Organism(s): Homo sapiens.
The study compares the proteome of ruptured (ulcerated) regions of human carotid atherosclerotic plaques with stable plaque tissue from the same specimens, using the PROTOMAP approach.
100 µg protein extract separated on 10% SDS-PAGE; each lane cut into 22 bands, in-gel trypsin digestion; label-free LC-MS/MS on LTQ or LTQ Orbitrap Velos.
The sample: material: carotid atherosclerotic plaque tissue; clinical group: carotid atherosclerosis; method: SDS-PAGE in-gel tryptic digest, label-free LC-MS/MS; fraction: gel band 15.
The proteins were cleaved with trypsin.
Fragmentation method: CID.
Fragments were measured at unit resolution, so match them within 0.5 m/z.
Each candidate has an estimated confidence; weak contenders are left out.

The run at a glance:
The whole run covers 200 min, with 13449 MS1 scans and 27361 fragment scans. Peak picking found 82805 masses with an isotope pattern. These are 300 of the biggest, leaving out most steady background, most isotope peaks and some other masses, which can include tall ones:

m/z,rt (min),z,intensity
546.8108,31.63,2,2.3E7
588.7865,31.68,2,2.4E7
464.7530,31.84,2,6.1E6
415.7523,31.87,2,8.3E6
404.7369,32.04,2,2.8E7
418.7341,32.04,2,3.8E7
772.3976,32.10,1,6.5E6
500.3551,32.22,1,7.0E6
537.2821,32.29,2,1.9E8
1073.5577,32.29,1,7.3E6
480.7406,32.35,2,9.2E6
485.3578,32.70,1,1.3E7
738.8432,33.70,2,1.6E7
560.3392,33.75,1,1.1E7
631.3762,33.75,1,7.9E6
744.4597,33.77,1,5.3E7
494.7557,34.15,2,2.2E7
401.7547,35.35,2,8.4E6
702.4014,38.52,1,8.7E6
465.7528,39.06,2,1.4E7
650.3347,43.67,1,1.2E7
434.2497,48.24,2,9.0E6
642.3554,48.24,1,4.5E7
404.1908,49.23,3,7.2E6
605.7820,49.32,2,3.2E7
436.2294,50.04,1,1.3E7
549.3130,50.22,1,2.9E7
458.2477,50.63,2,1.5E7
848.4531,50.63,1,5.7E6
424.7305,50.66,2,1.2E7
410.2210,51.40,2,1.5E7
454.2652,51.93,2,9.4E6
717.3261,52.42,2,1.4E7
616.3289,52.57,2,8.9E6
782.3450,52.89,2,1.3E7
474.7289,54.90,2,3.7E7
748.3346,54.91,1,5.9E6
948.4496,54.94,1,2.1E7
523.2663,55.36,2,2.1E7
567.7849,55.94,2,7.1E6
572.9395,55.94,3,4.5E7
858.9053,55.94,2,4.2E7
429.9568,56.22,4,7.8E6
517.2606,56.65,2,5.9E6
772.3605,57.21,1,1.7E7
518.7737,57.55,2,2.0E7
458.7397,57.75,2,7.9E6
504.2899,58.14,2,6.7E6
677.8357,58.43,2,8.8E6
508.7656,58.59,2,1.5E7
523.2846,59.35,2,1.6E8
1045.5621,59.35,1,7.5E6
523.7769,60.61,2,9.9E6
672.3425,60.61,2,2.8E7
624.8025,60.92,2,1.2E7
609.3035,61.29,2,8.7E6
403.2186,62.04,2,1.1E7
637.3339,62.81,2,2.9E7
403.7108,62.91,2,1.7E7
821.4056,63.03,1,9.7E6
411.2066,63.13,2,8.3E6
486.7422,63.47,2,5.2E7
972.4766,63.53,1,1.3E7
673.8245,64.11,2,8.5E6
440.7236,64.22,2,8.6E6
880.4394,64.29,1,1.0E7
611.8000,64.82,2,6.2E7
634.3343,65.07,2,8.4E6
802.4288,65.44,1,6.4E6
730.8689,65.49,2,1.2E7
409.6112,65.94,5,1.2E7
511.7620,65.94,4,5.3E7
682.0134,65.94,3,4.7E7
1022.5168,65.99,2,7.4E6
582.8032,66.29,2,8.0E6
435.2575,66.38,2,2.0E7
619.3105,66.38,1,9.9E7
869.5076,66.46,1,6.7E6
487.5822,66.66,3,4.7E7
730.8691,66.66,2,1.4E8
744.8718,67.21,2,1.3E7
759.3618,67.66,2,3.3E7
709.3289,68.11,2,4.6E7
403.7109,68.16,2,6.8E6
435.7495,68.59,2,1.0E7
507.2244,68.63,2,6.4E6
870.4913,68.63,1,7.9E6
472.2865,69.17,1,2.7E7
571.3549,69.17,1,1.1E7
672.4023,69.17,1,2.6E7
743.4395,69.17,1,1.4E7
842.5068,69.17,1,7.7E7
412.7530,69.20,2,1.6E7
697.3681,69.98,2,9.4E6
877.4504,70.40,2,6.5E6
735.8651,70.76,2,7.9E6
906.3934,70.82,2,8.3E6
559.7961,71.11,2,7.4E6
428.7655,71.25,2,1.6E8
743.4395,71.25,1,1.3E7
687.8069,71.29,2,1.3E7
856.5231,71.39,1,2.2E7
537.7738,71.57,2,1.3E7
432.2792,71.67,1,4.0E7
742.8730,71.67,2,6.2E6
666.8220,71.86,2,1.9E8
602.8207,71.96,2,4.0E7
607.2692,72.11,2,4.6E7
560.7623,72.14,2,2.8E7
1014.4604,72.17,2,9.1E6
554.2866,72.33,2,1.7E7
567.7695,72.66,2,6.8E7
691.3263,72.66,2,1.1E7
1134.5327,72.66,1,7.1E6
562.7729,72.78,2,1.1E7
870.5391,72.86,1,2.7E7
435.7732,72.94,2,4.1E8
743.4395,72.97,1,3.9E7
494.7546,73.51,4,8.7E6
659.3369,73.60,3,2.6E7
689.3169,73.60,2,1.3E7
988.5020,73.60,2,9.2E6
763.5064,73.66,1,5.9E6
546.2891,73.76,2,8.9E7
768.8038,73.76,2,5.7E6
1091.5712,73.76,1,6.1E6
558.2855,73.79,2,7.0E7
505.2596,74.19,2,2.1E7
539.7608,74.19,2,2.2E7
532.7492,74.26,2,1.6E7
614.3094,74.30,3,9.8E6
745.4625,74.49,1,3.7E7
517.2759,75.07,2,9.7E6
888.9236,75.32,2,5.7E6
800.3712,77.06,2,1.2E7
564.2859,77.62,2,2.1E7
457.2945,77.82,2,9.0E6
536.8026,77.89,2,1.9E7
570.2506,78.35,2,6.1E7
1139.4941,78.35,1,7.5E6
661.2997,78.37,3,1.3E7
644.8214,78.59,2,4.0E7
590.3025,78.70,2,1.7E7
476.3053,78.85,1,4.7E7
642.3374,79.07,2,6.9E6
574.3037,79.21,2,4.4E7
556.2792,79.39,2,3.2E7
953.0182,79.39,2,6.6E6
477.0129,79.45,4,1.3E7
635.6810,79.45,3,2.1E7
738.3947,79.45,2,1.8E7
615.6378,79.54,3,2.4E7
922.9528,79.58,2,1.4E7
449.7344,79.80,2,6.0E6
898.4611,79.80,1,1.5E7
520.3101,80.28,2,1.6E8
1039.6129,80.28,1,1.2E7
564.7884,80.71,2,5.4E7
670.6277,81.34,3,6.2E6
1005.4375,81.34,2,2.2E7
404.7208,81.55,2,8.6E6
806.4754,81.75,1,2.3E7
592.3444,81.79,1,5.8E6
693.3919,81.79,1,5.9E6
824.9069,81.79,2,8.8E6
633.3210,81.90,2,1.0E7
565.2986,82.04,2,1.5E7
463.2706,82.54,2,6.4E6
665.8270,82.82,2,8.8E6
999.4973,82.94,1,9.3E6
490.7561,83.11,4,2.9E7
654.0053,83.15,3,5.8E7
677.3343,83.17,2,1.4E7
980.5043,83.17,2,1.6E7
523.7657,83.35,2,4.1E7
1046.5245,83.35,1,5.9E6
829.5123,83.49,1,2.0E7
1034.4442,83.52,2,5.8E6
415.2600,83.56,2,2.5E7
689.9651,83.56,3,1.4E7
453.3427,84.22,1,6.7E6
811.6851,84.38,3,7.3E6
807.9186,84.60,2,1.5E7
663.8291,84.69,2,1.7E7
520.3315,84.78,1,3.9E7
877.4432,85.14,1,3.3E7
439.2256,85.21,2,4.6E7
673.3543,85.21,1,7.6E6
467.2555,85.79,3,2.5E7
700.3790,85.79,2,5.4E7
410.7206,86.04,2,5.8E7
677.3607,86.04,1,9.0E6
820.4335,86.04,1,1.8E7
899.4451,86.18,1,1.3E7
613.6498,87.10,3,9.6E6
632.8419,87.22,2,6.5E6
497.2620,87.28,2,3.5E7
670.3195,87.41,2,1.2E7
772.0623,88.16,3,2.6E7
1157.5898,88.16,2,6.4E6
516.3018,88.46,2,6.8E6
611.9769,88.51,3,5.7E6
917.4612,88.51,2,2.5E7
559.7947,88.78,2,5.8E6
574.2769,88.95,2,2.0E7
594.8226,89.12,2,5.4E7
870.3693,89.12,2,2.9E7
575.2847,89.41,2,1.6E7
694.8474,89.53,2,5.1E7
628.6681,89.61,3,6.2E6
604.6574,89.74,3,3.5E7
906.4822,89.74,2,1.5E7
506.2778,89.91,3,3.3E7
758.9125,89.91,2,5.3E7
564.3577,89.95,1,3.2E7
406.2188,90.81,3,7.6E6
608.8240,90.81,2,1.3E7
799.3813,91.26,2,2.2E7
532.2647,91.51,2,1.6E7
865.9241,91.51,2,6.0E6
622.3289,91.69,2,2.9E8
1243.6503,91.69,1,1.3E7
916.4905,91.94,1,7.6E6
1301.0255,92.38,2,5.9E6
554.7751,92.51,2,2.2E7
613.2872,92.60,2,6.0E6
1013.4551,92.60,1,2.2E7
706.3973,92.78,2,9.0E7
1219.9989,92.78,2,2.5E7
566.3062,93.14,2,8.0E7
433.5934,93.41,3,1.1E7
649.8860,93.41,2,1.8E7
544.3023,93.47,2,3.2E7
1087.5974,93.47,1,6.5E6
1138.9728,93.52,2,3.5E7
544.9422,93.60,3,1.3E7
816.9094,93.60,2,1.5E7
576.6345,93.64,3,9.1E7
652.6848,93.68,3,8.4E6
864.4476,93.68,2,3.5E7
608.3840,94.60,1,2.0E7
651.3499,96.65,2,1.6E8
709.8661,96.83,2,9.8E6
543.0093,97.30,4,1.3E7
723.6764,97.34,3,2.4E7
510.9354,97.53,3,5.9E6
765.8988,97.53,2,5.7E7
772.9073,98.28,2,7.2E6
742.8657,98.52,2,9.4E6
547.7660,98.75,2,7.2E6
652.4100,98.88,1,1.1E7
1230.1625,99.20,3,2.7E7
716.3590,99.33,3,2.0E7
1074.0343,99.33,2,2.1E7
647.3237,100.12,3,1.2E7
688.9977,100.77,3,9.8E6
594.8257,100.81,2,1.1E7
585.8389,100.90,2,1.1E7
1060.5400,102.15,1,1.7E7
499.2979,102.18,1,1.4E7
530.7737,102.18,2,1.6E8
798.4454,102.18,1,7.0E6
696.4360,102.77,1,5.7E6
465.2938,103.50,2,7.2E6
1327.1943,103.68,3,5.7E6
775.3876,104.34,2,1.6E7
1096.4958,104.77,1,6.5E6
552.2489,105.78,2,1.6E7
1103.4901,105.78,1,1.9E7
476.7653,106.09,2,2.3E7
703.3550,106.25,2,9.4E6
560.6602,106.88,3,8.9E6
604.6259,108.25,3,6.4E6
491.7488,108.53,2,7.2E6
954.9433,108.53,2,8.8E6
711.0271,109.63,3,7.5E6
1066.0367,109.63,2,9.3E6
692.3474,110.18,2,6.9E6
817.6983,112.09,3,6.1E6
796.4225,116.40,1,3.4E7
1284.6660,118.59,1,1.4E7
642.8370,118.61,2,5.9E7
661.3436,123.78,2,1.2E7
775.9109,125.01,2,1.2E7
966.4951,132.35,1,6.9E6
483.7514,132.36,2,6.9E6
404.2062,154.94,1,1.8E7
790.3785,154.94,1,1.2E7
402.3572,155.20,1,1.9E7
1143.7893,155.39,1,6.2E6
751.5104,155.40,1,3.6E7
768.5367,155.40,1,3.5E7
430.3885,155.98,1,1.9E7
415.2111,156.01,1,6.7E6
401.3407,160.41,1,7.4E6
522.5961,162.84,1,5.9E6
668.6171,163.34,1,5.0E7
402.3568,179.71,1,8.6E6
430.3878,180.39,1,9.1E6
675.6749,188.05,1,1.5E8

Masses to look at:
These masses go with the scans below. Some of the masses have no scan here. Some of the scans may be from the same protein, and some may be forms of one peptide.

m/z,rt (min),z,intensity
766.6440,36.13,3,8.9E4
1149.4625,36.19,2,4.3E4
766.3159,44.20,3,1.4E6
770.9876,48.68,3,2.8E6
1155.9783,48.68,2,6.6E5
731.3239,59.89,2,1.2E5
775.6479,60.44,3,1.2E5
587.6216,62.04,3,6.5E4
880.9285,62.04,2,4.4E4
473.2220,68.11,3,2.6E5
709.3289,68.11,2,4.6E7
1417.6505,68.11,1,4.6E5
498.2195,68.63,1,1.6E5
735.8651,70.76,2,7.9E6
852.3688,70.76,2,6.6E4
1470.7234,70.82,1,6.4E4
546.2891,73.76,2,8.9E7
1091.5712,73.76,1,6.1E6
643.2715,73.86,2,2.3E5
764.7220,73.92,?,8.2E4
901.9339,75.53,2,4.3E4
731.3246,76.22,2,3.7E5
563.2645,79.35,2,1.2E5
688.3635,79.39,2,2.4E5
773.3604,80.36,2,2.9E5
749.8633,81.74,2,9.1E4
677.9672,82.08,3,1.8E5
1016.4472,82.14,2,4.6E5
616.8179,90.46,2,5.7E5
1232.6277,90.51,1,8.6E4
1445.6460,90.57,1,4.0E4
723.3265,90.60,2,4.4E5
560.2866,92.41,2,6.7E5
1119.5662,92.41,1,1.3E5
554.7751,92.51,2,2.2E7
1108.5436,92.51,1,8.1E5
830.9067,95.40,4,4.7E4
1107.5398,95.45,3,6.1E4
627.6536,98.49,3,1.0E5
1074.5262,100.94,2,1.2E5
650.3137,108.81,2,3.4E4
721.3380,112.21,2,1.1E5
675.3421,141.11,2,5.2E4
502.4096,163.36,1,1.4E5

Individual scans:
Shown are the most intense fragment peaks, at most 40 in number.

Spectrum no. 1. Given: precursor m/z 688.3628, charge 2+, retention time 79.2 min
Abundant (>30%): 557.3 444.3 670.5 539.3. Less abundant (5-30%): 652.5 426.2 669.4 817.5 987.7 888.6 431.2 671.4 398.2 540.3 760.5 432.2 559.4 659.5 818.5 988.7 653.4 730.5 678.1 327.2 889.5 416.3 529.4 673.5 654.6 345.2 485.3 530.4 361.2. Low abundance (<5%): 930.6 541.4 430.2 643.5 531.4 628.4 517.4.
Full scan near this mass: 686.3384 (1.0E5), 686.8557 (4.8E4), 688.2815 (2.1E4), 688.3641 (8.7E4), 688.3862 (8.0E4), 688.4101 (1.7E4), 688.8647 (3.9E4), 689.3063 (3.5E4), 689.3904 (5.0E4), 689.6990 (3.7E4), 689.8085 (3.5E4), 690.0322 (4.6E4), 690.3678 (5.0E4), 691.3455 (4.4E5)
Top candidate: GPAYGLSAEVK(ac)NK
Certainty: 0.40
Protein: Calponin-1 (CNN1, P51911), if the peptide is right
Annotation:
ion	m/z
y3	431.2
y4	530.4
y5	659.5
y6	730.5
y7	817.5
y8	930.6
y9	987.7
b6	559.4
y9-H2O++	485.3
b7-H2O	628.4
a4	361.2
y7 13C	818.5
y9 13C	988.7

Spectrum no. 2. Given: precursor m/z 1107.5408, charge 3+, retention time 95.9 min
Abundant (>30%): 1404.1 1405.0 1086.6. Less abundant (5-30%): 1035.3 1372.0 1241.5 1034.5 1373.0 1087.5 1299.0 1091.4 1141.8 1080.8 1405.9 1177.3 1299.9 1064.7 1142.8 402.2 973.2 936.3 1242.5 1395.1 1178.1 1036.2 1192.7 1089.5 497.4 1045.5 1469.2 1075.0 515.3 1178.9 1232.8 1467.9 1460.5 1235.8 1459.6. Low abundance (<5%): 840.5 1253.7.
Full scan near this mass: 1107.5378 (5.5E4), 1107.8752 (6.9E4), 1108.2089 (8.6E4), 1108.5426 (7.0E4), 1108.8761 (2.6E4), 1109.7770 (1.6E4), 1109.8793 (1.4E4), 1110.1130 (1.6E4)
Top candidate: LGTDQPLDQATISLQM(ox)GTNKGASQAGM(ox)TAPGTK
Certainty: 0.90
Protein: Calponin-1 (CNN1, P51911)
Annotation:
ion	m/z
y4	402.2
y13	1192.7
y21++	1034.5
y22++	1091.4
y23++	1141.8
y24++	1177.3
y25++	1241.5
y26++	1299.0
y28++	1404.1
y28+++	936.3
y29++	1467.9
b5	515.3
b8	840.5
b12	1253.7
b29++	1460.5
b5-H2O	497.4
b12-H2O	1235.8

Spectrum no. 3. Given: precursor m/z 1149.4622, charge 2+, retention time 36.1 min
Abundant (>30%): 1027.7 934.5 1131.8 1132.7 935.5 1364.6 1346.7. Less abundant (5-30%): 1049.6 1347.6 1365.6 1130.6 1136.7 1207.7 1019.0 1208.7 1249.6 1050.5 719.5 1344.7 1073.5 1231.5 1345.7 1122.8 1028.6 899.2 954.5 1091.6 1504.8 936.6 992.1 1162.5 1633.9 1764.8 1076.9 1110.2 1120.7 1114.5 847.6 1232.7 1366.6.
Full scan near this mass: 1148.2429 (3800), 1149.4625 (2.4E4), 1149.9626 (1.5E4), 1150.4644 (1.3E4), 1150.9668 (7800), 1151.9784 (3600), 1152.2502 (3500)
Top candidate: EDAGEYEC(cam)HASN(deam)SQGQASASAK
Certainty: 0.98
Protein: Insulin-like growth factor-binding protein 7 (IGFBP7, Q16270)
Annotation:
ion	m/z
y8	719.5
y9	847.6
y10	934.5
y11	1049.6
y12	1136.7
y13	1207.7
y14	1344.7
y15	1504.8
y16	1633.9
y17++	899.2
y19++	992.1
y20++	1027.7
b8	954.5
b9	1091.6
b10	1162.5
b11	1249.6
b12	1364.6
b16	1764.8
b9-H2O	1073.5
b11-H2O	1231.5
y10 13C	935.5
y11 13C	1050.5
y13 13C	1208.7
b11-H2O 13C	1232.7
y14 13C	1345.7
b12 13C	1365.6

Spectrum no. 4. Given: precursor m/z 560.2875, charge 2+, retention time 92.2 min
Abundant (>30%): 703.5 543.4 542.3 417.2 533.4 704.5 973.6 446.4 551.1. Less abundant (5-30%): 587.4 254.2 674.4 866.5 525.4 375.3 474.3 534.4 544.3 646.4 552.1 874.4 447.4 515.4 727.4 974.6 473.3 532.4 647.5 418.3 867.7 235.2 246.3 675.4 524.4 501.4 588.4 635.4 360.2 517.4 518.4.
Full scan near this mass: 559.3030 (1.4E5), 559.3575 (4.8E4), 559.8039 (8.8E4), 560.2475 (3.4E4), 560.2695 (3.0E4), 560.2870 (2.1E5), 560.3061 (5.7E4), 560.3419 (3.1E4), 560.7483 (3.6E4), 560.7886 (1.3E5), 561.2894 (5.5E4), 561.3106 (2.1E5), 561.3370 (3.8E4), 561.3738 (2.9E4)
Top candidate: (fo)-GPAYGLSAEVK
Certainty: 0.90
Protein: Calponin-1 (CNN1, P51911)
Annotation:
ion	m/z
y2	246.3
y3	375.3
y4	446.4
y5	533.4
y6	646.4
y7	703.5
y8	866.5
b3	254.2
b4	417.2
b5	474.3
b6	587.4
b7	674.4
b9	874.4
b10	973.6
y5-H2O	515.4
b8-H2O	727.4
prec-H2O++	551.1
b4 13C	418.3
b6 13C	588.4
b7 13C	675.4
y7 13C	704.5
y8 13C	867.7
b10 13C	974.6

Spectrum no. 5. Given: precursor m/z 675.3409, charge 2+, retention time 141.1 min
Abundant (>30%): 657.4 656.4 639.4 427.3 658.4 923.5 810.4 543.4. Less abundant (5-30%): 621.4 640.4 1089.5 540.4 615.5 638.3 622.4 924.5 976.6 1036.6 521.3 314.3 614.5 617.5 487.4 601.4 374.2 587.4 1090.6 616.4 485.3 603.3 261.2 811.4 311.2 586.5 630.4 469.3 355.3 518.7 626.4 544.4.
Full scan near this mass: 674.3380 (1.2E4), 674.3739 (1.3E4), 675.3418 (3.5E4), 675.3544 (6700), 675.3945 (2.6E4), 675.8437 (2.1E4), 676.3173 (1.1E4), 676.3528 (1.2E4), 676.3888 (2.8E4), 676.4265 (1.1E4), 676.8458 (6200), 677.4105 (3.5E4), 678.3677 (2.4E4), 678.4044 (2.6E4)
Top candidate: (fo)-DGIILC(cam)EFINK
Certainty: 0.85
Protein: Calponin-1 (CNN1, P51911)
Annotation:
ion	m/z
y2	261.2
y3	374.2
y4	521.3
y6	810.4
y7	923.5
y8	1036.6
b3	314.3
b4	427.3
b5	540.4
b8	976.6
b9	1089.5
y7 13C	924.5
b9 13C	1090.6

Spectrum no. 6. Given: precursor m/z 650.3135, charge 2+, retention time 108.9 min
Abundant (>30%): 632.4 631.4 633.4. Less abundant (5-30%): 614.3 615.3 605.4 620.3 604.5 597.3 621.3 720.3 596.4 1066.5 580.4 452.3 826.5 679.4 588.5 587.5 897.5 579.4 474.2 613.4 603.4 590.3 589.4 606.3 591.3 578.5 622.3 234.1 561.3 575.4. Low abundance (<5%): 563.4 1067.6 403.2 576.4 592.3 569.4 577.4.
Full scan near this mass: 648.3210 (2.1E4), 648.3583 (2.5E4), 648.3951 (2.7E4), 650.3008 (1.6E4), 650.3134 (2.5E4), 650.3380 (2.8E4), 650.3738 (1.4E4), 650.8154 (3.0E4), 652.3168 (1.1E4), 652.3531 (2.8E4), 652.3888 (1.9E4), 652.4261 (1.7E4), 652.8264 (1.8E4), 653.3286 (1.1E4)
Top candidate: (fo)-STGEAFVQFASK
Certainty: 0.75
Lower-ranked matches: S(fo)TGEAFVQFASK [0.10]
Protein: Heterogeneous nuclear ribonucleoprotein H3 (HNRNPH3, P31942)
Annotation (first sequence):
ion	m/z
y2	234.1
y4	452.3
y5	580.4
y6	679.4
y7	826.5
y8	897.5
b4	403.2
b5	474.2
b6	621.3
b7	720.3
b10	1066.5
y5-NH3	563.4
b6-H2O	603.4
b6 13C	622.3
b10 13C	1067.6

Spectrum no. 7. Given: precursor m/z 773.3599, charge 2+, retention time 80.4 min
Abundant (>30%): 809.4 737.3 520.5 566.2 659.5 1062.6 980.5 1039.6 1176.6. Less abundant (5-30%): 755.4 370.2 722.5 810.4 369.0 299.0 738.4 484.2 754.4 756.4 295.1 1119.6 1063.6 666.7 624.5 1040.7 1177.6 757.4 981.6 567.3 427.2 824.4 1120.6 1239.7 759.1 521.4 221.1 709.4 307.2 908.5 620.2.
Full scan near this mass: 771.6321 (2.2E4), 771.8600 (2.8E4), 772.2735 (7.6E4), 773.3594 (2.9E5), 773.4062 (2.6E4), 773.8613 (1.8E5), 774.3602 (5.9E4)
Top candidate: (fo)-AGAAAGGPGVSGVC(cam)VC(cam)K
Certainty: 0.90
Protein: Insulin-like growth factor-binding protein 7 (IGFBP7, Q16270)
Annotation:
ion	m/z
y2	307.2
y4	566.2
y6	722.5
y7	809.4
y8	908.5
y10	1062.6
y11	1119.6
y12	1176.6
y13++	624.5
b4	299.0
b5	370.2
b6	427.2
b7	484.2
b10	737.3
b11	824.4
b13	980.5
b15	1239.7
b9-H2O	620.2
y4 13C	567.3
b10 13C	738.4
y7 13C	810.4
b13 13C	981.6
y10 13C	1063.6
y11 13C	1120.6
y12 13C	1177.6

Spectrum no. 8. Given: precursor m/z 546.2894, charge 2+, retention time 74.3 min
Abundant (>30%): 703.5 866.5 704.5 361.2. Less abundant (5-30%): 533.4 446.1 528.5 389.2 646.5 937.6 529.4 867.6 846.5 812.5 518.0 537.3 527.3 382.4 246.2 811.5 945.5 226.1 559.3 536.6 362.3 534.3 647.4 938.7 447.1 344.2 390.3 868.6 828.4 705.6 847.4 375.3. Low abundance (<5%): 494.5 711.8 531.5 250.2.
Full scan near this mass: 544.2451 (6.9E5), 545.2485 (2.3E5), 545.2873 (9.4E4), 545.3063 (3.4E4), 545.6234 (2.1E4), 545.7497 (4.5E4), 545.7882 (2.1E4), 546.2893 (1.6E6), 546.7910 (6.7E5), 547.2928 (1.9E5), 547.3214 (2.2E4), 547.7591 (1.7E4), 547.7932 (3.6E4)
Relative to scan 4, this peptide measures about 28.00 Da lighter. The peaks in common include scan 4's y2, y3, y5, y7 and y8. Moved by the same mass: scan 4's b3 to 226.1, b4 to 389.2, b6 to 559.3, b9 to 846.5, b10 to 945.5.
Top candidate: GPAYGLSAEVK
Certainty: 0.99
Protein: Calponin-1 (CNN1, P51911)
Annotation:
ion	m/z
y2	246.2
y3	375.3
y5	533.4
y7	703.5
y8	866.5
y9	937.6
y10++	518.0
b3	226.1
b4	389.2
b6	559.3
b9	846.5
b10	945.5
b9-H2O	828.4
a4	361.2
b5 or y4	446.1
y6 or b7	646.5
prec-H2O++	537.3
b4 13C	390.3
y5 13C	534.3
y7 13C	704.5
b9 13C	847.4
y8 13C	867.6
y9 13C	938.7

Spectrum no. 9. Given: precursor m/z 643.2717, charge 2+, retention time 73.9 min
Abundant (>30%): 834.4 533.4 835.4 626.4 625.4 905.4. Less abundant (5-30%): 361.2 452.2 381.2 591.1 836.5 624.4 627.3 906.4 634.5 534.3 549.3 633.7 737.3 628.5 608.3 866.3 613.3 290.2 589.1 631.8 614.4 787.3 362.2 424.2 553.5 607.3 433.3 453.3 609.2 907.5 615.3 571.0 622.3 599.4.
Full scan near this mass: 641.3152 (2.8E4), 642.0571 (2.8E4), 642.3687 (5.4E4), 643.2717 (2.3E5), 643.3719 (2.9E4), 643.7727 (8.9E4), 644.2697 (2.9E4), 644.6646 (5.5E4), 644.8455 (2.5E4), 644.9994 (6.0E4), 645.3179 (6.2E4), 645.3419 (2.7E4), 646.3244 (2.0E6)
Top candidate: GYC(cam)APGMEC(pam)VK
Certainty: 0.75
Protein: Insulin-like growth factor-binding protein 7 (IGFBP7, Q16270), if the peptide is right
Annotation:
ion	m/z
y4	549.3
y7	834.4
y8	905.4
y9++	533.4
b3	381.2
b4	452.2
b8	866.3
a4	424.2
b7 or y6	737.3
prec-H2O++	634.5
y7 13C	835.4
y8 13C	906.4

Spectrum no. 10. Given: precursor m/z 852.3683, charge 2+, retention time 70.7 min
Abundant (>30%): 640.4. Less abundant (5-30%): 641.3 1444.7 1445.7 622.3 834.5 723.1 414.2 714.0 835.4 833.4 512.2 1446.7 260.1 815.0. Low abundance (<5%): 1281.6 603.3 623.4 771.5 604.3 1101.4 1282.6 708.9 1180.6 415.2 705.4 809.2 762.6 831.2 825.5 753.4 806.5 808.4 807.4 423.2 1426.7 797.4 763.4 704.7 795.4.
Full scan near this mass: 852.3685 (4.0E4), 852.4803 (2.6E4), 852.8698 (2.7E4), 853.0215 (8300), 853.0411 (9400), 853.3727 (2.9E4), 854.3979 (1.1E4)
Top candidate: SRYPVC(cam)GSDGTTYPSG
Certainty: 0.99
Protein: Insulin-like growth factor-binding protein 7 (IGFBP7, Q16270)
Annotation:
ion	m/z
y3	260.1
y4	423.2
y8	797.4
y11	1101.4
b5	603.3
b6	763.4
b11	1180.6
b12	1281.6
b13	1444.7
b13++	723.1
b14++	771.5
b15++	815.0
y13-H2O++	640.4
b13-H2O	1426.7
b13-H2O++	714.0
b12 13C	1282.6
b13 13C	1445.7

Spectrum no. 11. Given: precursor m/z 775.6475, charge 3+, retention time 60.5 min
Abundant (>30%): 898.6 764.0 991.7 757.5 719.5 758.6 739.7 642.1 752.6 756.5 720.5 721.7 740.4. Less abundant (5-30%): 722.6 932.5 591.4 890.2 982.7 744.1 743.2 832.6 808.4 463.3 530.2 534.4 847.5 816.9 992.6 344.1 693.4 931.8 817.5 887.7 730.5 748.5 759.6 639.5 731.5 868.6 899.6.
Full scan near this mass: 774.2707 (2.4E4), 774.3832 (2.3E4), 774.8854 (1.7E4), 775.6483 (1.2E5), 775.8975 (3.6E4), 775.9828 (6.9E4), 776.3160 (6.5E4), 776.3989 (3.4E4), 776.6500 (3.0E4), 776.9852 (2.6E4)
Relative to scan 3, this peptide measures about 27.01 Da heavier. Recurring here: scan 3's y8, y9 and y19++.
Top candidate: (fo)-EDAGEYEC(cam)HASNSQGQASASAK
Certainty: 0.85
Protein: Insulin-like growth factor-binding protein 7 (IGFBP7, Q16270)
Annotation:
ion	m/z
y5	463.3
y6	534.4
y8	719.5
y9	847.5
y15++	752.6
y16++	816.9
y17++	898.6
y19++	991.7
b3	344.1
b5	530.2
b6	693.4
b11++	639.5
b13++	739.7
b15++	832.6
b17++	931.8
y19-H2O++	982.7
y8 13C	720.5

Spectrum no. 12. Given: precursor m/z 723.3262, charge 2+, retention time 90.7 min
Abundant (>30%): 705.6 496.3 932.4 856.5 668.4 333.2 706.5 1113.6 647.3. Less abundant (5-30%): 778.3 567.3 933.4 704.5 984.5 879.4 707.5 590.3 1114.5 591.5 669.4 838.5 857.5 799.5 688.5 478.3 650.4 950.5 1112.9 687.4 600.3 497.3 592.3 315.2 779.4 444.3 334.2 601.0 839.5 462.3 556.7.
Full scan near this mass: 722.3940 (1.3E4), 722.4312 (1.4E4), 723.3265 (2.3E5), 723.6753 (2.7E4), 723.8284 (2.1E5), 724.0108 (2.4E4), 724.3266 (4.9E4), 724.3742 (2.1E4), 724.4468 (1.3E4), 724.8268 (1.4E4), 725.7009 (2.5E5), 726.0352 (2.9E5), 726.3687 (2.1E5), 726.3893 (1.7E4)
Top candidate: (fo)-FASQQGMTAYGTR
Certainty: 0.90
Protein: Calponin-1 (CNN1, P51911)
Annotation:
ion	m/z
y3	333.2
y4	496.3
y5	567.3
y6	668.4
y7	799.5
y8	856.5
y9	984.5
y10++	556.7
y11++	600.3
b3	334.2
b4	462.3
b5	590.3
b6	647.3
b7	778.3
b8	879.4
b9	950.5
b10	1113.6
y3-H2O	315.2
y4-H2O	478.3
y6-H2O	650.4
y8-H2O	838.5
b4-H2O	444.3
b9-H2O	932.4
y4 13C	497.3
y6 13C	669.4
b7 13C	779.4
y8-H2O 13C	839.5
y8 13C	857.5
b10 13C	1114.5

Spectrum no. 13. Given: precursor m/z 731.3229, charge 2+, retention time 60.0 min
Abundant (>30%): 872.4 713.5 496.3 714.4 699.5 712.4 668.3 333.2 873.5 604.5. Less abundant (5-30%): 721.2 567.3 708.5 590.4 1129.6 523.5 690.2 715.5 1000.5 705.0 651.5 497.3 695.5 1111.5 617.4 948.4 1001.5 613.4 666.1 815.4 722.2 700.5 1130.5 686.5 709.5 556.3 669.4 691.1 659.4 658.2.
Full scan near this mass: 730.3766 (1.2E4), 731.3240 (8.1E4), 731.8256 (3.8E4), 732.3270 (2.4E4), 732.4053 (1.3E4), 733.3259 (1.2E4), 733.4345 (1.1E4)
Top candidate: FAS(fo)QQGM(ox)TAYGTR
Certainty: 0.50
Lower-ranked matches: (fo)-FASQQGM(ox)TAYGTR [0.40]
Protein: Calponin-1 (CNN1, P51911)
Annotation (first sequence):
ion	m/z
y3	333.2
y4	496.3
y5	567.3
y6	668.3
y7	815.4
y8	872.4
y9	1000.5
b5	590.4
b10	1129.6
b9-H2O	948.4
y10-NH3 or b10-H2O	1111.5
y4 13C	497.3
y6 13C	669.4
y8 13C	873.5
y9 13C	1001.5
b10 13C	1130.5

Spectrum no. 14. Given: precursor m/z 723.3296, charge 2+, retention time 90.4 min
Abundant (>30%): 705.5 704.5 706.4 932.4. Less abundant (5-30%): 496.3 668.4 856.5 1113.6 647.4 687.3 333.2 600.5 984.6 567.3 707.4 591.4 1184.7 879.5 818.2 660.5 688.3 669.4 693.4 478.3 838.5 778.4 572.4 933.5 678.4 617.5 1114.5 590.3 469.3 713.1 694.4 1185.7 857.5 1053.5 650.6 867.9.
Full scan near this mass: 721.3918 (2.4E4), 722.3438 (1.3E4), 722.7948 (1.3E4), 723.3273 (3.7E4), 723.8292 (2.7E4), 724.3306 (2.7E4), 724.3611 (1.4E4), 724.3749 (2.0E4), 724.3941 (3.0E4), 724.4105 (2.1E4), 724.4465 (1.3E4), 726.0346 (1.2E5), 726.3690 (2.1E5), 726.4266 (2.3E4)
The same precursor as scan 12 and at about the same time. The peaks in common include scan 12's b10, y3, y4, y5, y6, y8, y9 and y11++.
Top candidate: (fo)-FASQQGMTAYGTR
Certainty: 0.85
Protein: Calponin-1 (CNN1, P51911)
Annotation:
ion	m/z
y3	333.2
y4	496.3
y5	567.3
y6	668.4
y8	856.5
y9	984.6
y11++	600.5
b5	590.3
b6	647.4
b7	778.4
b8	879.5
b10	1113.6
y4-H2O	478.3
y6-H2O	650.6
b5-H2O	572.4
y6 13C	669.4
y8 13C	857.5
b10 13C	1114.5

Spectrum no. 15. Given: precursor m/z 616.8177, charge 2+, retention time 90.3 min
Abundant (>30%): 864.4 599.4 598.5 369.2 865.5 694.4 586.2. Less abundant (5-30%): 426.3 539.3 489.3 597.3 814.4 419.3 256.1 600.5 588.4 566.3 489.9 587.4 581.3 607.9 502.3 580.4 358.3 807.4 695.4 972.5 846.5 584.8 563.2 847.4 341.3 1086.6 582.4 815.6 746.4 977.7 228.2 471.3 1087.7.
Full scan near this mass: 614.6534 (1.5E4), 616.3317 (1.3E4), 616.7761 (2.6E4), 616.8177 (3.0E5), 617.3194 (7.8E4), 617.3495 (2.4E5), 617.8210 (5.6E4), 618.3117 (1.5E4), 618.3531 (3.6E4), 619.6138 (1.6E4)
Top candidate: (fo)-NIIGLQM(ox)GTNK
Certainty: 0.90
Protein: Calponin-1 (CNN1, P51911)
Annotation:
ion	m/z
y4	419.3
y5	566.3
y6	694.4
y7	807.4
y8	864.4
y9	977.7
y9++	489.3
b2	256.1
b3	369.2
b4	426.3
b5	539.3
b7	814.4
b9	972.5
b10	1086.6
y8-H2O	846.5
a2	228.2
a3	341.3
prec-H2O++	607.9
y6 13C	695.4
b7 13C	815.6
y8 13C	865.5
b10 13C	1087.7

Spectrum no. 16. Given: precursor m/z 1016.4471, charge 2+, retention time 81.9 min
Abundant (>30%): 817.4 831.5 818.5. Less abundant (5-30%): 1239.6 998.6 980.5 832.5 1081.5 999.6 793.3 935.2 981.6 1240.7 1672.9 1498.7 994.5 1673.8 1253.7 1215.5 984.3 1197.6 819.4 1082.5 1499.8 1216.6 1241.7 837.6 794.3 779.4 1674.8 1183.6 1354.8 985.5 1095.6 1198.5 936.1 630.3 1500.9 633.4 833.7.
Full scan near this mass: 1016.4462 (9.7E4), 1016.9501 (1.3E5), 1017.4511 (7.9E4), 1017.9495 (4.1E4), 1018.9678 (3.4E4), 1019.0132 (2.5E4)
Top candidate: YPVC(pam)GSDGTTYPSGC(cam)QLR
Certainty: 0.90
Protein: Insulin-like growth factor-binding protein 7 (IGFBP7, Q16270)
Annotation:
ion	m/z
y5	633.4
y7	817.4
y8	980.5
y9	1081.5
y11	1239.6
y12	1354.8
y14	1498.7
y15	1672.9
y17++	935.2
b7	793.3
b11	1215.5
b7 13C	794.3
y7 13C	818.5
y8 13C	981.6
y9 13C	1082.5
b11 13C	1216.6
y11 13C	1240.7
y14 13C	1499.8
y15 13C	1673.8

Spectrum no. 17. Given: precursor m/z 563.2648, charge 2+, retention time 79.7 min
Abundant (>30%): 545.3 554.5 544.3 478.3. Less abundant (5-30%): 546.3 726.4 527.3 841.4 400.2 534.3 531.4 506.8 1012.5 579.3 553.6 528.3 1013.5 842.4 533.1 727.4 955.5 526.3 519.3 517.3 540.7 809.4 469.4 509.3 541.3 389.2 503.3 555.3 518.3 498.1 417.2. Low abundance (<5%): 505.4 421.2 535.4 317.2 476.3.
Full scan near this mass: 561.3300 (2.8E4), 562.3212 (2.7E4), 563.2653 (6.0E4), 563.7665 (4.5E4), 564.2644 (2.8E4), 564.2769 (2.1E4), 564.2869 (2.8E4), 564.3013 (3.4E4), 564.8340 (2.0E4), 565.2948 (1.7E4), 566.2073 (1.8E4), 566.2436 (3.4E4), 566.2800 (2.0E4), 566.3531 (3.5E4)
Top candidate: IGNN(deam)FM(ox)DGLK
Certainty: 0.95
Protein: Calponin-1 (CNN1, P51911)
Annotation:
ion	m/z
y3	317.2
y5	579.3
y6	726.4
y7	841.4
y7++	421.2
y8	955.5
y8++	478.3
y9	1012.5
y9++	506.8
b4	400.2
b7	809.4
a5	519.3
prec-H2O++	554.5
y6 13C	727.4
y7 13C	842.4
y9 13C	1013.5

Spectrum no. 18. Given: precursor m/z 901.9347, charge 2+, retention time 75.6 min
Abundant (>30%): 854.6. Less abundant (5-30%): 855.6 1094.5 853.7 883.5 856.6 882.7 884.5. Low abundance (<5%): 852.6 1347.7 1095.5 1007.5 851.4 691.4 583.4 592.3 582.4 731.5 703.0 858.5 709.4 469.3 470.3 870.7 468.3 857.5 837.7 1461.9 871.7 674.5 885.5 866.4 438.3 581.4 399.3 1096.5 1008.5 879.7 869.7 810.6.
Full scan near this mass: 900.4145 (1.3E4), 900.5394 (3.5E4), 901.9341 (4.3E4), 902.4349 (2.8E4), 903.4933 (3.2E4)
Top candidate: AGAAAGGPGVSGVC(cam)VC(cam)K(ac)SR
Certainty: 0.80
Protein: Insulin-like growth factor-binding protein 7 (IGFBP7, Q16270), if the peptide is right
Annotation:
ion	m/z
y6	851.4
y8	1007.5
y9	1094.5
y12	1347.7
y13++	703.0
y14++	731.5
b6	399.3
b10	709.4
b12	853.7
a9	582.4
y8 13C	1008.5

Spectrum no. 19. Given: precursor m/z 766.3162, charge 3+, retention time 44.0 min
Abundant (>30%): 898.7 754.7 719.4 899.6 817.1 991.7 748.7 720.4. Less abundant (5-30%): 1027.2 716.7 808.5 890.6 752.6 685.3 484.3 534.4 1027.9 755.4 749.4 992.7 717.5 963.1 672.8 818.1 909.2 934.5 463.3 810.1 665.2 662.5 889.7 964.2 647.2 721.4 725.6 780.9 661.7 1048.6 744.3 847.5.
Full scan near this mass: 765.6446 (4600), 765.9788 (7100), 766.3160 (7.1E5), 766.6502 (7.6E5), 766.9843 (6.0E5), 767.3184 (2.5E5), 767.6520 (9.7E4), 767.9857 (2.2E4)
Against scan 3, this peptide measures about 0.98 Da lighter. Recurring here: that scan's y8, y9, y10, y19++ and y20++.
Top candidate: EDAGEYEC(cam)HASNSQGQASASAK
Certainty: 0.99
Protein: Insulin-like growth factor-binding protein 7 (IGFBP7, Q16270)
Annotation:
ion	m/z
y5	463.3
y6	534.4
y7	662.5
y8	719.4
y9	847.5
y10	934.5
y11	1048.6
y15++	752.6
y16++	817.1
y17++	898.7
y18++	963.1
y19++	991.7
y19+++	661.7
y20++	1027.2
b6	665.2
b13++	725.6
b5-H2O	484.3
b6-H2O	647.2
b14-H2O++	780.9
y8 13C	720.4

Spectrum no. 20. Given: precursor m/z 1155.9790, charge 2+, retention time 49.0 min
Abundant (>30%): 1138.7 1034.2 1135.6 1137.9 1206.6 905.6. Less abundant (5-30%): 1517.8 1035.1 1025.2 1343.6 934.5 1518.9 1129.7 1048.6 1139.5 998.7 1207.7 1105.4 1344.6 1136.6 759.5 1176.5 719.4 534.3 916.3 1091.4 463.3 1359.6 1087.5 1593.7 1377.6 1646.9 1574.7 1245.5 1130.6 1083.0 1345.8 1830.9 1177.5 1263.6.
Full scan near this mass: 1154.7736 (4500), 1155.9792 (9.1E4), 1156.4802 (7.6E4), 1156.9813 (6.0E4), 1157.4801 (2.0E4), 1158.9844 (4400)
Relative to scan 19, the neutral mass is about 14.02 Da heavier. The peaks in common include scan 19's y5, y6, y8, y10 and y11. Moved by the same mass, divided by the ion's charge: that scan's y15++ to 759.5, y17++ to 905.6, y19++ to 998.7, y20++ to 1034.2.
Top candidate: EDAGEYEC(pam)HASNSQGQASASAK
Certainty: 0.90
Protein: Insulin-like growth factor-binding protein 7 (IGFBP7, Q16270)
Annotation:
ion	m/z
y5	463.3
y6	534.3
y8	719.4
y10	934.5
y11	1048.6
y12	1135.6
y13	1206.6
y14	1343.6
y15	1517.8
y15++	759.5
y16	1646.9
y17++	905.6
y19++	998.7
y20++	1034.2
y21++	1091.4
b9	1105.4
b10	1176.5
b11	1263.6
b12	1377.6
y20-H2O++	1025.2
b9-H2O	1087.5
b11-H2O	1245.5
b12-H2O	1359.6
b14-H2O	1574.7
b17-H2O	1830.9
y12 13C	1136.6
b10 13C	1177.5
y13 13C	1207.7
y14 13C	1344.6
y15 13C	1518.9

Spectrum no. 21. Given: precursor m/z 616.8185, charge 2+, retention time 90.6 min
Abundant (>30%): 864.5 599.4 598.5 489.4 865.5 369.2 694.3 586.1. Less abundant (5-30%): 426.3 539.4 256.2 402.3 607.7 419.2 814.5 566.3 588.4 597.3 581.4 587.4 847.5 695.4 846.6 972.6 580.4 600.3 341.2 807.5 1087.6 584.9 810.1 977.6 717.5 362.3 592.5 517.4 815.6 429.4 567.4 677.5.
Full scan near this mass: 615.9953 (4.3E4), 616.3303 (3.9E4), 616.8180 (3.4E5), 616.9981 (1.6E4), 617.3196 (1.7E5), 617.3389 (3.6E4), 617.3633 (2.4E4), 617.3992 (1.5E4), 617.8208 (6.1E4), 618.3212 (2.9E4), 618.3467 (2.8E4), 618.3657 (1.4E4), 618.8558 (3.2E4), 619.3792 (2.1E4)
The same precursor as scan 15 and at about the same time. Recurring here: scan 15's b9, y4, y5, y6, y7, y8, y9 and y9++.
Top candidate: (fo)-NIIGLQM(ox)GTNK
Certainty: 0.90
Protein: Calponin-1 (CNN1, P51911)
Annotation:
ion	m/z
y3	362.3
y4	419.2
y5	566.3
y6	694.3
y7	807.5
y8	864.5
y9	977.6
y9++	489.4
b2	256.2
b3	369.2
b4	426.3
b5	539.4
b7	814.5
b9	972.6
y4-NH3	402.3
y6-NH3	677.5
y8-NH3	847.5
a3	341.2
prec-H2O++	607.7
y5 13C	567.4
y6 13C	695.4
b7 13C	815.6
y8 13C	865.5

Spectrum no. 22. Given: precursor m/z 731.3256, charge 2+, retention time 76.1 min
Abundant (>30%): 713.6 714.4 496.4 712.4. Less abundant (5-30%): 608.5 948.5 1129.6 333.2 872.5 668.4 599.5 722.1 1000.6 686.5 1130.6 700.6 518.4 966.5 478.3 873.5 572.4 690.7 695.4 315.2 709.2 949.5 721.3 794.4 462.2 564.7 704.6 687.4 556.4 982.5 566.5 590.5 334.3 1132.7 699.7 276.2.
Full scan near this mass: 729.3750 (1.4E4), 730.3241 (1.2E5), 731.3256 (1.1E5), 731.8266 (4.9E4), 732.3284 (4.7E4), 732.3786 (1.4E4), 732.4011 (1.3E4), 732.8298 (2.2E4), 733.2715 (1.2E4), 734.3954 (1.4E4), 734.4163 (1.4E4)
Compared with scan 14, this peptide measures about 15.99 Da heavier. The peaks in common include scan 14's b5, y3, y4 and y6. Shifted by that mass, divided by the ion's charge: scan 14's b7 to 794.4, b10 to 1129.6, y8 to 872.5, y9 to 1000.6, y11++ to 608.5.
Top candidate: (fo)-FASQQGM(ox)TAYGTR
Certainty: 0.85
Protein: Calponin-1 (CNN1, P51911)
Annotation:
ion	m/z
y2	276.2
y3	333.2
y4	496.4
y6	668.4
y8	872.5
y9	1000.6
y10++	564.7
y11++	608.5
b4	462.2
b5	590.5
b7	794.4
b9	966.5
b10	1129.6
y3-H2O	315.2
y4-H2O	478.3
y9-H2O	982.5
y11-H2O++	599.5
b5-H2O	572.4
b9-H2O	948.5
y8 13C	873.5
b9-H2O 13C	949.5
b10 13C	1130.6

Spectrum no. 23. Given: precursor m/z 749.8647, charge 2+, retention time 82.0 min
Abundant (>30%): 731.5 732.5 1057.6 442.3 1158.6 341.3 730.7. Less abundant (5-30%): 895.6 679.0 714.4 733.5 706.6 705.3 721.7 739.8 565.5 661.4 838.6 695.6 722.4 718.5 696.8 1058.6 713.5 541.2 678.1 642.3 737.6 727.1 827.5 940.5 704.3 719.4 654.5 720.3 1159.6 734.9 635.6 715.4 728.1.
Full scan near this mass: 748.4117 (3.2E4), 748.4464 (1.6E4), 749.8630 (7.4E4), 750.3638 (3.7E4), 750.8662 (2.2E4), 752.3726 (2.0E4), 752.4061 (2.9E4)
Top candidate: (fo)-GTC(cam)EQGPSIVTPPK
Certainty: 0.35
Protein: Insulin-like growth factor-binding protein 7 (IGFBP7, Q16270), if the peptide is right
Annotation:
ion	m/z
y3	341.3
y4	442.3
y6	654.5
y8	838.6
y9	895.6
b6	661.4
b10	1057.6
b11	1158.6
b9-H2O	940.5
b10 13C	1058.6
b11 13C	1159.6

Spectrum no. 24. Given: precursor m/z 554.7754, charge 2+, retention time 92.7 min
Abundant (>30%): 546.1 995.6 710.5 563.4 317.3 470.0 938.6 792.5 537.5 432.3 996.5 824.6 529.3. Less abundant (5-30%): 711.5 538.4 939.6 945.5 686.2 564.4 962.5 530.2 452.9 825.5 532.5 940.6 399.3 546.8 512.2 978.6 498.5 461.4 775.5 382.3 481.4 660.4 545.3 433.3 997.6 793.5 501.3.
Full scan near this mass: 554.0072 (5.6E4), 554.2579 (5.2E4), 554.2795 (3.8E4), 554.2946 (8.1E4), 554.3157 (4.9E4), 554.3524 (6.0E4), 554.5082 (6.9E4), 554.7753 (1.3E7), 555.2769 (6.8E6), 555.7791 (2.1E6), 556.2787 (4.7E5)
Compared with scan 17, this peptide measures about 16.98 Da lighter. Shared peaks include that scan's y3. Moved by the same mass, divided by the ion's charge: that scan's b7 to 792.5, y7 to 824.6, y8 to 938.6, y8++ to 470.0, y9 to 995.6.
Top candidate: IGNNFMDGLK
Certainty: 0.99
Protein: Calponin-1 (CNN1, P51911)
Annotation:
ion	m/z
y3	317.3
y4	432.3
y5	563.4
y6	710.5
y7	824.6
y8	938.6
y8++	470.0
y9	995.6
y9++	498.5
b4	399.3
b7	792.5
b9	962.5
b4-NH3	382.3
b6-NH3	660.4
b7-NH3	775.5
b9-NH3	945.5
prec-H2O++	546.1
y4 13C	433.3
y5 13C	564.4
y6 13C	711.5
b7 13C	793.5
y7 13C	825.5
y8 13C	939.6
y9 13C	996.5

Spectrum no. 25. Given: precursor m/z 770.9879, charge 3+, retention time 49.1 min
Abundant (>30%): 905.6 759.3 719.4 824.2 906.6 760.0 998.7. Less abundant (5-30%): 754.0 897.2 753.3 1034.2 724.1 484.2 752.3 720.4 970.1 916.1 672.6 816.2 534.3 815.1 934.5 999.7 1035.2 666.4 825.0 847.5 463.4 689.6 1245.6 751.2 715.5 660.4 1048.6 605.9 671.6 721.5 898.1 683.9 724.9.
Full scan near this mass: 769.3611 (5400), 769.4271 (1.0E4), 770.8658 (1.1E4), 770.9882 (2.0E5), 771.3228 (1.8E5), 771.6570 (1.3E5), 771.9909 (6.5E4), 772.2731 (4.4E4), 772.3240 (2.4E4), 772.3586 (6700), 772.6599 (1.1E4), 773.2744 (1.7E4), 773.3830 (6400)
Relative to scan 19, this peptide measures about 14.02 Da heavier. The peaks in common include scan 19's y5, y6, y8, y9, y10, y11 and y15++. Shifted by that mass, divided by the ion's charge: that scan's y16++ to 824.2, y17++ to 905.6, y18++ to 970.1, y19++ to 998.7, y20++ to 1034.2.
Top candidate: EDAGEYE(me)C(cam)HASNSQGQASASAK
Certainty: 0.85
Protein: Insulin-like growth factor-binding protein 7 (IGFBP7, Q16270)
Annotation:
ion	m/z
y5	463.4
y6	534.3
y8	719.4
y9	847.5
y10	934.5
y11	1048.6
y14++	672.6
y15++	752.3
y16++	824.2
y17++	905.6
y18++	970.1
y19++	998.7
y20++	1034.2
b12++	689.6
y16-H2O++	815.1
b5-H2O	484.2
b17-H2O++	916.1
y8 13C	720.4

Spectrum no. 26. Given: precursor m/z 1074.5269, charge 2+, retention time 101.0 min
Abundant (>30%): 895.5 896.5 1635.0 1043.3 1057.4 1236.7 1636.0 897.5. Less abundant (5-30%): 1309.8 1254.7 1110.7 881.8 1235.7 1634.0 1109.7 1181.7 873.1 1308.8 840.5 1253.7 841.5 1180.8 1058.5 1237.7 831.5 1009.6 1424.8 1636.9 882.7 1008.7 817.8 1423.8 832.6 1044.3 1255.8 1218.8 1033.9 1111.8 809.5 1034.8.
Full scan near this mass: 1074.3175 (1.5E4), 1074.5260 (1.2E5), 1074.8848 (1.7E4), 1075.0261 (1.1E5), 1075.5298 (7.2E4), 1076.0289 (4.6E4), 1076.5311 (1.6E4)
Relative to scan 2, this peptide measures about 1172.56 Da lighter. Recurring here: that scan's b8 and b12. Shifted by that mass, divided by the ion's charge: that scan's y29++ to 881.8 (y16++ here).
Top candidate: LGTDQPLDQATISLQM(ox)GTN(deam)K
Certainty: 0.60
Lower-ranked matches: LGTDQPLDQATISLQ(deam)M(ox)GTNK [0.25]
Protein: Calponin-1 (CNN1, P51911)
Annotation (first sequence):
ion	m/z
y8	895.5
y9	1008.7
y10	1109.7
y11	1180.8
y12	1308.8
y13	1423.8
y15	1634.0
y16++	881.8
b8	840.5
b12	1253.7
b12-H2O	1235.7
b12-NH3	1236.7
b12-NH3 13C	1237.7

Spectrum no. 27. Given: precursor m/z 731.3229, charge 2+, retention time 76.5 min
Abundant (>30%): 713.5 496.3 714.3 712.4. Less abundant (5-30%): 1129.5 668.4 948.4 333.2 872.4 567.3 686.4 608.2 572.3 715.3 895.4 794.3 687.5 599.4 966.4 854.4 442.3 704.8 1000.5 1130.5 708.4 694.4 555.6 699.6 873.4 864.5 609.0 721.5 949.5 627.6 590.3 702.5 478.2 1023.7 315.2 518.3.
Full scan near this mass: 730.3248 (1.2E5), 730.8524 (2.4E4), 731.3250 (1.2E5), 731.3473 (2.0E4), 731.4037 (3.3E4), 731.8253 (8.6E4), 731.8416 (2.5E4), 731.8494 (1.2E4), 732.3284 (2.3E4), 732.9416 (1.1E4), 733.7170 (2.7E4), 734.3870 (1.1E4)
The same precursor as scan 22 and at about the same time. Shared peaks include that scan's b9, b10, y3, y4, y6, y8, y9 and y11++.
Top candidate: (fo)-FASQQGM(ox)TAYGTR
Certainty: 0.85
Protein: Calponin-1 (CNN1, P51911)
Annotation:
ion	m/z
y3	333.2
y4	496.3
y5	567.3
y6	668.4
y8	872.4
y9	1000.5
y11++	608.2
b5	590.3
b7	794.3
b8	895.4
b9	966.4
b10	1129.5
y3-H2O	315.2
y4-H2O	478.2
y8-H2O	854.4
y11-H2O++	599.4
b5-H2O	572.3
b9-H2O	948.4
y8 13C	873.4
b9-H2O 13C	949.5
b10 13C	1130.5

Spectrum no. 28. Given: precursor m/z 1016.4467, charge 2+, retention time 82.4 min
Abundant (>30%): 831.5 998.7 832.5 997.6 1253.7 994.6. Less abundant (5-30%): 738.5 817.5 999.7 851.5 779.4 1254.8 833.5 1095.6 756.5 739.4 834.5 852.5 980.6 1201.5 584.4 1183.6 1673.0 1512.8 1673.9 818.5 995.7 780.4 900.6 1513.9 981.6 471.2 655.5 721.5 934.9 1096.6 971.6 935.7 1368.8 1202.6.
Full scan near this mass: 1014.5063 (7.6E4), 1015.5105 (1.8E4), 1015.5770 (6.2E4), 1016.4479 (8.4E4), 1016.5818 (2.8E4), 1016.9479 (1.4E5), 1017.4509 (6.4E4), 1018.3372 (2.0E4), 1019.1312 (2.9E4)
Top candidate: YPVC(cam)GSDGTTYPSGC(pam)QLR
Certainty: 0.35
Protein: Insulin-like growth factor-binding protein 7 (IGFBP7, Q16270), if the peptide is right
Annotation:
ion	m/z
y7	831.5
y8	994.6
y9	1095.6
y11	1253.7
y12	1368.8
y14	1512.8
y15	1673.0
y17++	934.9
b7	779.4
b11	1201.5
b11-H2O	1183.6
b7 13C	780.4
y7 13C	832.5
y8 13C	995.7
y9 13C	1096.6
b11 13C	1202.6
y11 13C	1254.8
y14 13C	1513.9
y15 13C	1673.9

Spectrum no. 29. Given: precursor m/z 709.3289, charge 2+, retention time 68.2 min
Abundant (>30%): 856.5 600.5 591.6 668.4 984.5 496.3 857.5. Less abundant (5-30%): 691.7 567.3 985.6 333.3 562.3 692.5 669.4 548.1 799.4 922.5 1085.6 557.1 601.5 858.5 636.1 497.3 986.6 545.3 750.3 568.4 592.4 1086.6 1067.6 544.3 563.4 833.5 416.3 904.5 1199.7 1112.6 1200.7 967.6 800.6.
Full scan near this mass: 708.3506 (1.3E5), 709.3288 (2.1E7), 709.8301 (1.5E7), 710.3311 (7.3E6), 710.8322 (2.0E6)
Compared with scan 12, this peptide measures about 27.99 Da lighter. The peaks in common include that scan's y4, y5, y6, y7, y8, y9, y10++ and y11++. Moved by the same mass: that scan's b5 to 562.3, b7 to 750.3, b9 to 922.5, b10 to 1085.6.
Top candidate: FASQQGMTAYGTR
Certainty: 0.99
Protein: Calponin-1 (CNN1, P51911)
Annotation:
ion	m/z
y3	333.3
y4	496.3
y5	567.3
y6	668.4
y7	799.4
y8	856.5
y9	984.5
y10	1112.6
y10++	557.1
y11	1199.7
y11++	600.5
y12++	636.1
b5	562.3
b7	750.3
b9	922.5
b10	1085.6
y9-NH3	967.6
y11-H2O++	591.6
b4-H2O	416.3
b5-H2O	544.3
b5-NH3	545.3
b8-H2O	833.5
b9-H2O	904.5
b10-H2O	1067.6
y4 13C	497.3
b5 13C	563.4
y5 13C	568.4
y6 13C	669.4
y7 13C	800.6
y8 13C	857.5
y9 13C	985.6
b10 13C	1086.6
y11 13C	1200.7

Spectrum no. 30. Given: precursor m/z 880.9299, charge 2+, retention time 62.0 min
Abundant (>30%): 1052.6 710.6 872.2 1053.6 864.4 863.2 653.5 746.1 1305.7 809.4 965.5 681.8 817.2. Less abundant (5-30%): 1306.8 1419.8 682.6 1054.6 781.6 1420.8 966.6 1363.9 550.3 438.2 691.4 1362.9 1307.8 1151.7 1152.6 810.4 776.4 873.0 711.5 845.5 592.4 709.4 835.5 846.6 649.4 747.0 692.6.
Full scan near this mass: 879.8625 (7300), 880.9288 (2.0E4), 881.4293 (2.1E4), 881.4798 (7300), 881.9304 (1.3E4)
Top candidate: AGAAAGGPGVSGVC(cam)VC(cam)KSR
Certainty: 0.99
Protein: Insulin-like growth factor-binding protein 7 (IGFBP7, Q16270)
Annotation:
ion	m/z
y4	550.3
y5	649.4
y6	809.4
y8	965.5
y9	1052.6
y10	1151.7
y12	1305.7
y12++	653.5
y13	1362.9
y13++	681.8
y14	1419.8
y14++	710.6
y15++	746.1
y16++	781.6
y17++	817.2
y18++	845.5
b10	709.4
b7-H2O	438.2
b9-H2O	592.4
b10-H2O	691.4
b12-H2O	835.5
prec-H2O++	872.2
y6 13C	810.4
y8 13C	966.6
y9 13C	1053.6
y12 13C	1306.8
y14 13C	1420.8

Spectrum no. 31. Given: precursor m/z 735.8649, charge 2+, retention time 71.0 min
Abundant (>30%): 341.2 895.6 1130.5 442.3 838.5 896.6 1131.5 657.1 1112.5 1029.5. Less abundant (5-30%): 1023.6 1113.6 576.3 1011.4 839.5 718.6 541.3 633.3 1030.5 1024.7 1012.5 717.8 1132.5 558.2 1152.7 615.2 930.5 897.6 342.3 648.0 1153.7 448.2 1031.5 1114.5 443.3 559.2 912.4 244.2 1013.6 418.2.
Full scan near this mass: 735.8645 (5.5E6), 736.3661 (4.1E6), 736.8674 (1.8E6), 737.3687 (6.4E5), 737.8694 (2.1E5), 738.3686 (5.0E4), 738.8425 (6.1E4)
Top candidate: GTC(cam)EQGPSIVTPPK
Certainty: 0.99
Protein: Insulin-like growth factor-binding protein 7 (IGFBP7, Q16270)
Annotation:
ion	m/z
y2	244.2
y3	341.2
y4	442.3
y5	541.3
y8	838.5
y9	895.6
y10	1023.6
y11	1152.7
y12++	657.1
b4	448.2
b5	576.3
b6	633.3
b9	930.5
b10	1029.5
b11	1130.5
y12-H2O++	648.0
b5-H2O	558.2
b6-H2O	615.2
b9-H2O	912.4
b10-H2O	1011.4
b11-H2O	1112.5
y4 13C	443.3
y8 13C	839.5
y9 13C	896.6
y10 13C	1024.7
b10 13C	1030.5
b11-H2O 13C	1113.6
b11 13C	1131.5
y11 13C	1153.7

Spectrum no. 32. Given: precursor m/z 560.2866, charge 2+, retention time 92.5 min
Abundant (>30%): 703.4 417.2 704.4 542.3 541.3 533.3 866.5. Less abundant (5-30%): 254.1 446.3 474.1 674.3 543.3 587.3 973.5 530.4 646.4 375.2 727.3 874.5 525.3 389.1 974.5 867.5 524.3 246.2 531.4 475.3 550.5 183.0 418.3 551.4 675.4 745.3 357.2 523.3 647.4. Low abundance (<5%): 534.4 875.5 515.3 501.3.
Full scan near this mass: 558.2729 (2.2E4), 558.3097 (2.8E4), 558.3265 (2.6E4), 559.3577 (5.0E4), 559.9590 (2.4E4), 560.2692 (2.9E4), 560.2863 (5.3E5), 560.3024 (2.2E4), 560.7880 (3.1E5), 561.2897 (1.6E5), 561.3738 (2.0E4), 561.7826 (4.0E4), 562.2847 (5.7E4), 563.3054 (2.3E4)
The same precursor as scan 4 and at about the same time. Recurring here: that scan's b10, y2, y3, y4, y5, y6, y7 and y8.
Top candidate: (fo)-GPAYGLSAEVK
Certainty: 0.90
Protein: Calponin-1 (CNN1, P51911)
Annotation:
ion	m/z
y2	246.2
y3	375.2
y4	446.3
y5	533.3
y6	646.4
y7	703.4
y8	866.5
b2	183.0
b3	254.1
b4	417.2
b5	474.1
b6	587.3
b7	674.3
b8	745.3
b9	874.5
b10	973.5
y3-H2O	357.2
y5-H2O	515.3
b8-H2O	727.3
a4	389.1
b4 13C	418.3
b5 13C	475.3
y5 13C	534.4
y6 13C	647.4
b7 13C	675.4
y7 13C	704.4
y8 13C	867.5
b9 13C	875.5
b10 13C	974.5

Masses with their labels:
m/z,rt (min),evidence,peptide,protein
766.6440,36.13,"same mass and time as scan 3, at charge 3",EDAGEYEC(cam)HASN(deam)SQGQASASAK,IGFBP7
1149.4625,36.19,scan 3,EDAGEYEC(cam)HASN(deam)SQGQASASAK,IGFBP7
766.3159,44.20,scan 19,EDAGEYEC(cam)HASNSQGQASASAK,IGFBP7
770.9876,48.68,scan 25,EDAGEYE(me)C(cam)HASNSQGQASASAK,IGFBP7
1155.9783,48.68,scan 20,EDAGEYEC(pam)HASNSQGQASASAK,IGFBP7
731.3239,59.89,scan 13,FAS(fo)QQGM(ox)TAYGTR (site uncertain),CNN1
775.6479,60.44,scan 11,(fo)-EDAGEYEC(cam)HASNSQGQASASAK,IGFBP7
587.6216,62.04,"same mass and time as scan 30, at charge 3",AGAAAGGPGVSGVC(cam)VC(cam)KSR,IGFBP7
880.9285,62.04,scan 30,AGAAAGGPGVSGVC(cam)VC(cam)KSR,IGFBP7
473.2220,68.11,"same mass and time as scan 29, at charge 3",FASQQGMTAYGTR,CNN1
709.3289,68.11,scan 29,FASQQGMTAYGTR,CNN1
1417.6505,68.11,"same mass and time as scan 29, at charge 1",FASQQGMTAYGTR,CNN1
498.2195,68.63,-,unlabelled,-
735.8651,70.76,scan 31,GTC(cam)EQGPSIVTPPK,IGFBP7
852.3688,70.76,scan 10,SRYPVC(cam)GSDGTTYPSG,IGFBP7
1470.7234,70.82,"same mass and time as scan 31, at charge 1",GTC(cam)EQGPSIVTPPK,IGFBP7
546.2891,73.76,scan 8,GPAYGLSAEVK,CNN1
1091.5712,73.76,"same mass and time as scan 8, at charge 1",GPAYGLSAEVK,CNN1
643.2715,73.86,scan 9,GYC(cam)APGMEC(pam)VK (uncertain),"IGFBP7, if the peptide is right"
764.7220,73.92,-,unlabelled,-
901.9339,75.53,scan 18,AGAAAGGPGVSGVC(cam)VC(cam)K(ac)SR (uncertain),"IGFBP7, if the peptide is right"
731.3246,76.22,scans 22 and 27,(fo)-FASQQGM(ox)TAYGTR,CNN1
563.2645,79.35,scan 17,IGNN(deam)FM(ox)DGLK,CNN1
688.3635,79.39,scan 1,GPAYGLSAEVK(ac)NK (only a guess),"CNN1, if the peptide is right"
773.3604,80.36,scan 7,(fo)-AGAAAGGPGVSGVC(cam)VC(cam)K,IGFBP7
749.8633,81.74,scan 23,(fo)-GTC(cam)EQGPSIVTPPK (only a guess),"IGFBP7, if the peptide is right"
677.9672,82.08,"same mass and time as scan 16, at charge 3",YPVC(pam)GSDGTTYPSGC(cam)QLR,IGFBP7
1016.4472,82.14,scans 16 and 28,YPVC(pam)GSDGTTYPSGC(cam)QLR,IGFBP7
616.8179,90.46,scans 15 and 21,(fo)-NIIGLQM(ox)GTNK,CNN1
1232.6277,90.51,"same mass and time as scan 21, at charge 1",(fo)-NIIGLQM(ox)GTNK,CNN1
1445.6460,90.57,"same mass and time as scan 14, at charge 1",(fo)-FASQQGMTAYGTR,CNN1
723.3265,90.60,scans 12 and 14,(fo)-FASQQGMTAYGTR,CNN1
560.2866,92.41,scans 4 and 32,(fo)-GPAYGLSAEVK,CNN1
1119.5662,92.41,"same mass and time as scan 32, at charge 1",(fo)-GPAYGLSAEVK,CNN1
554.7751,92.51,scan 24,IGNNFMDGLK,CNN1
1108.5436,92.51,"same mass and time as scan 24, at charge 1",IGNNFMDGLK,CNN1
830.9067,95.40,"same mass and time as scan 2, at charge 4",LGTDQPLDQATISLQM(ox)GTNKGASQAGM(ox)TAPGTK,CNN1
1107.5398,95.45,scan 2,LGTDQPLDQATISLQM(ox)GTNKGASQAGM(ox)TAPGTK,CNN1
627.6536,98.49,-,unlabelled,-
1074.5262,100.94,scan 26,LGTDQPLDQATISLQM(ox)GTN(deam)K (site uncertain),CNN1
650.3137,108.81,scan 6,(fo)-STGEAFVQFASK (site uncertain),HNRNPH3
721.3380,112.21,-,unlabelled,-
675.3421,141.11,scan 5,(fo)-DGIILC(cam)EFINK,CNN1
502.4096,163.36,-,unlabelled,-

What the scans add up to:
- Scans 2, 4, 5, 8, 12, 13, 14, 15, 17, 21, 22, 24, 26, 27, 29 and 32: 7 peptides of Calponin-1 (CNN1, P51911). These scans cover residues 9-19, 46-66, 162-185 and 193-225 of its 297 residues. Scan 1 may belong here too.
- Scans 3, 7, 10, 11, 16, 19, 20, 25, 30 and 31: 6 peptides of Insulin-like growth factor-binding protein 7 (IGFBP7, Q16270). These scans cover residues 98-134, 154-167 and 241-262 of its 282 residues. Scans 9, 18, 23 and 28 may belong here too.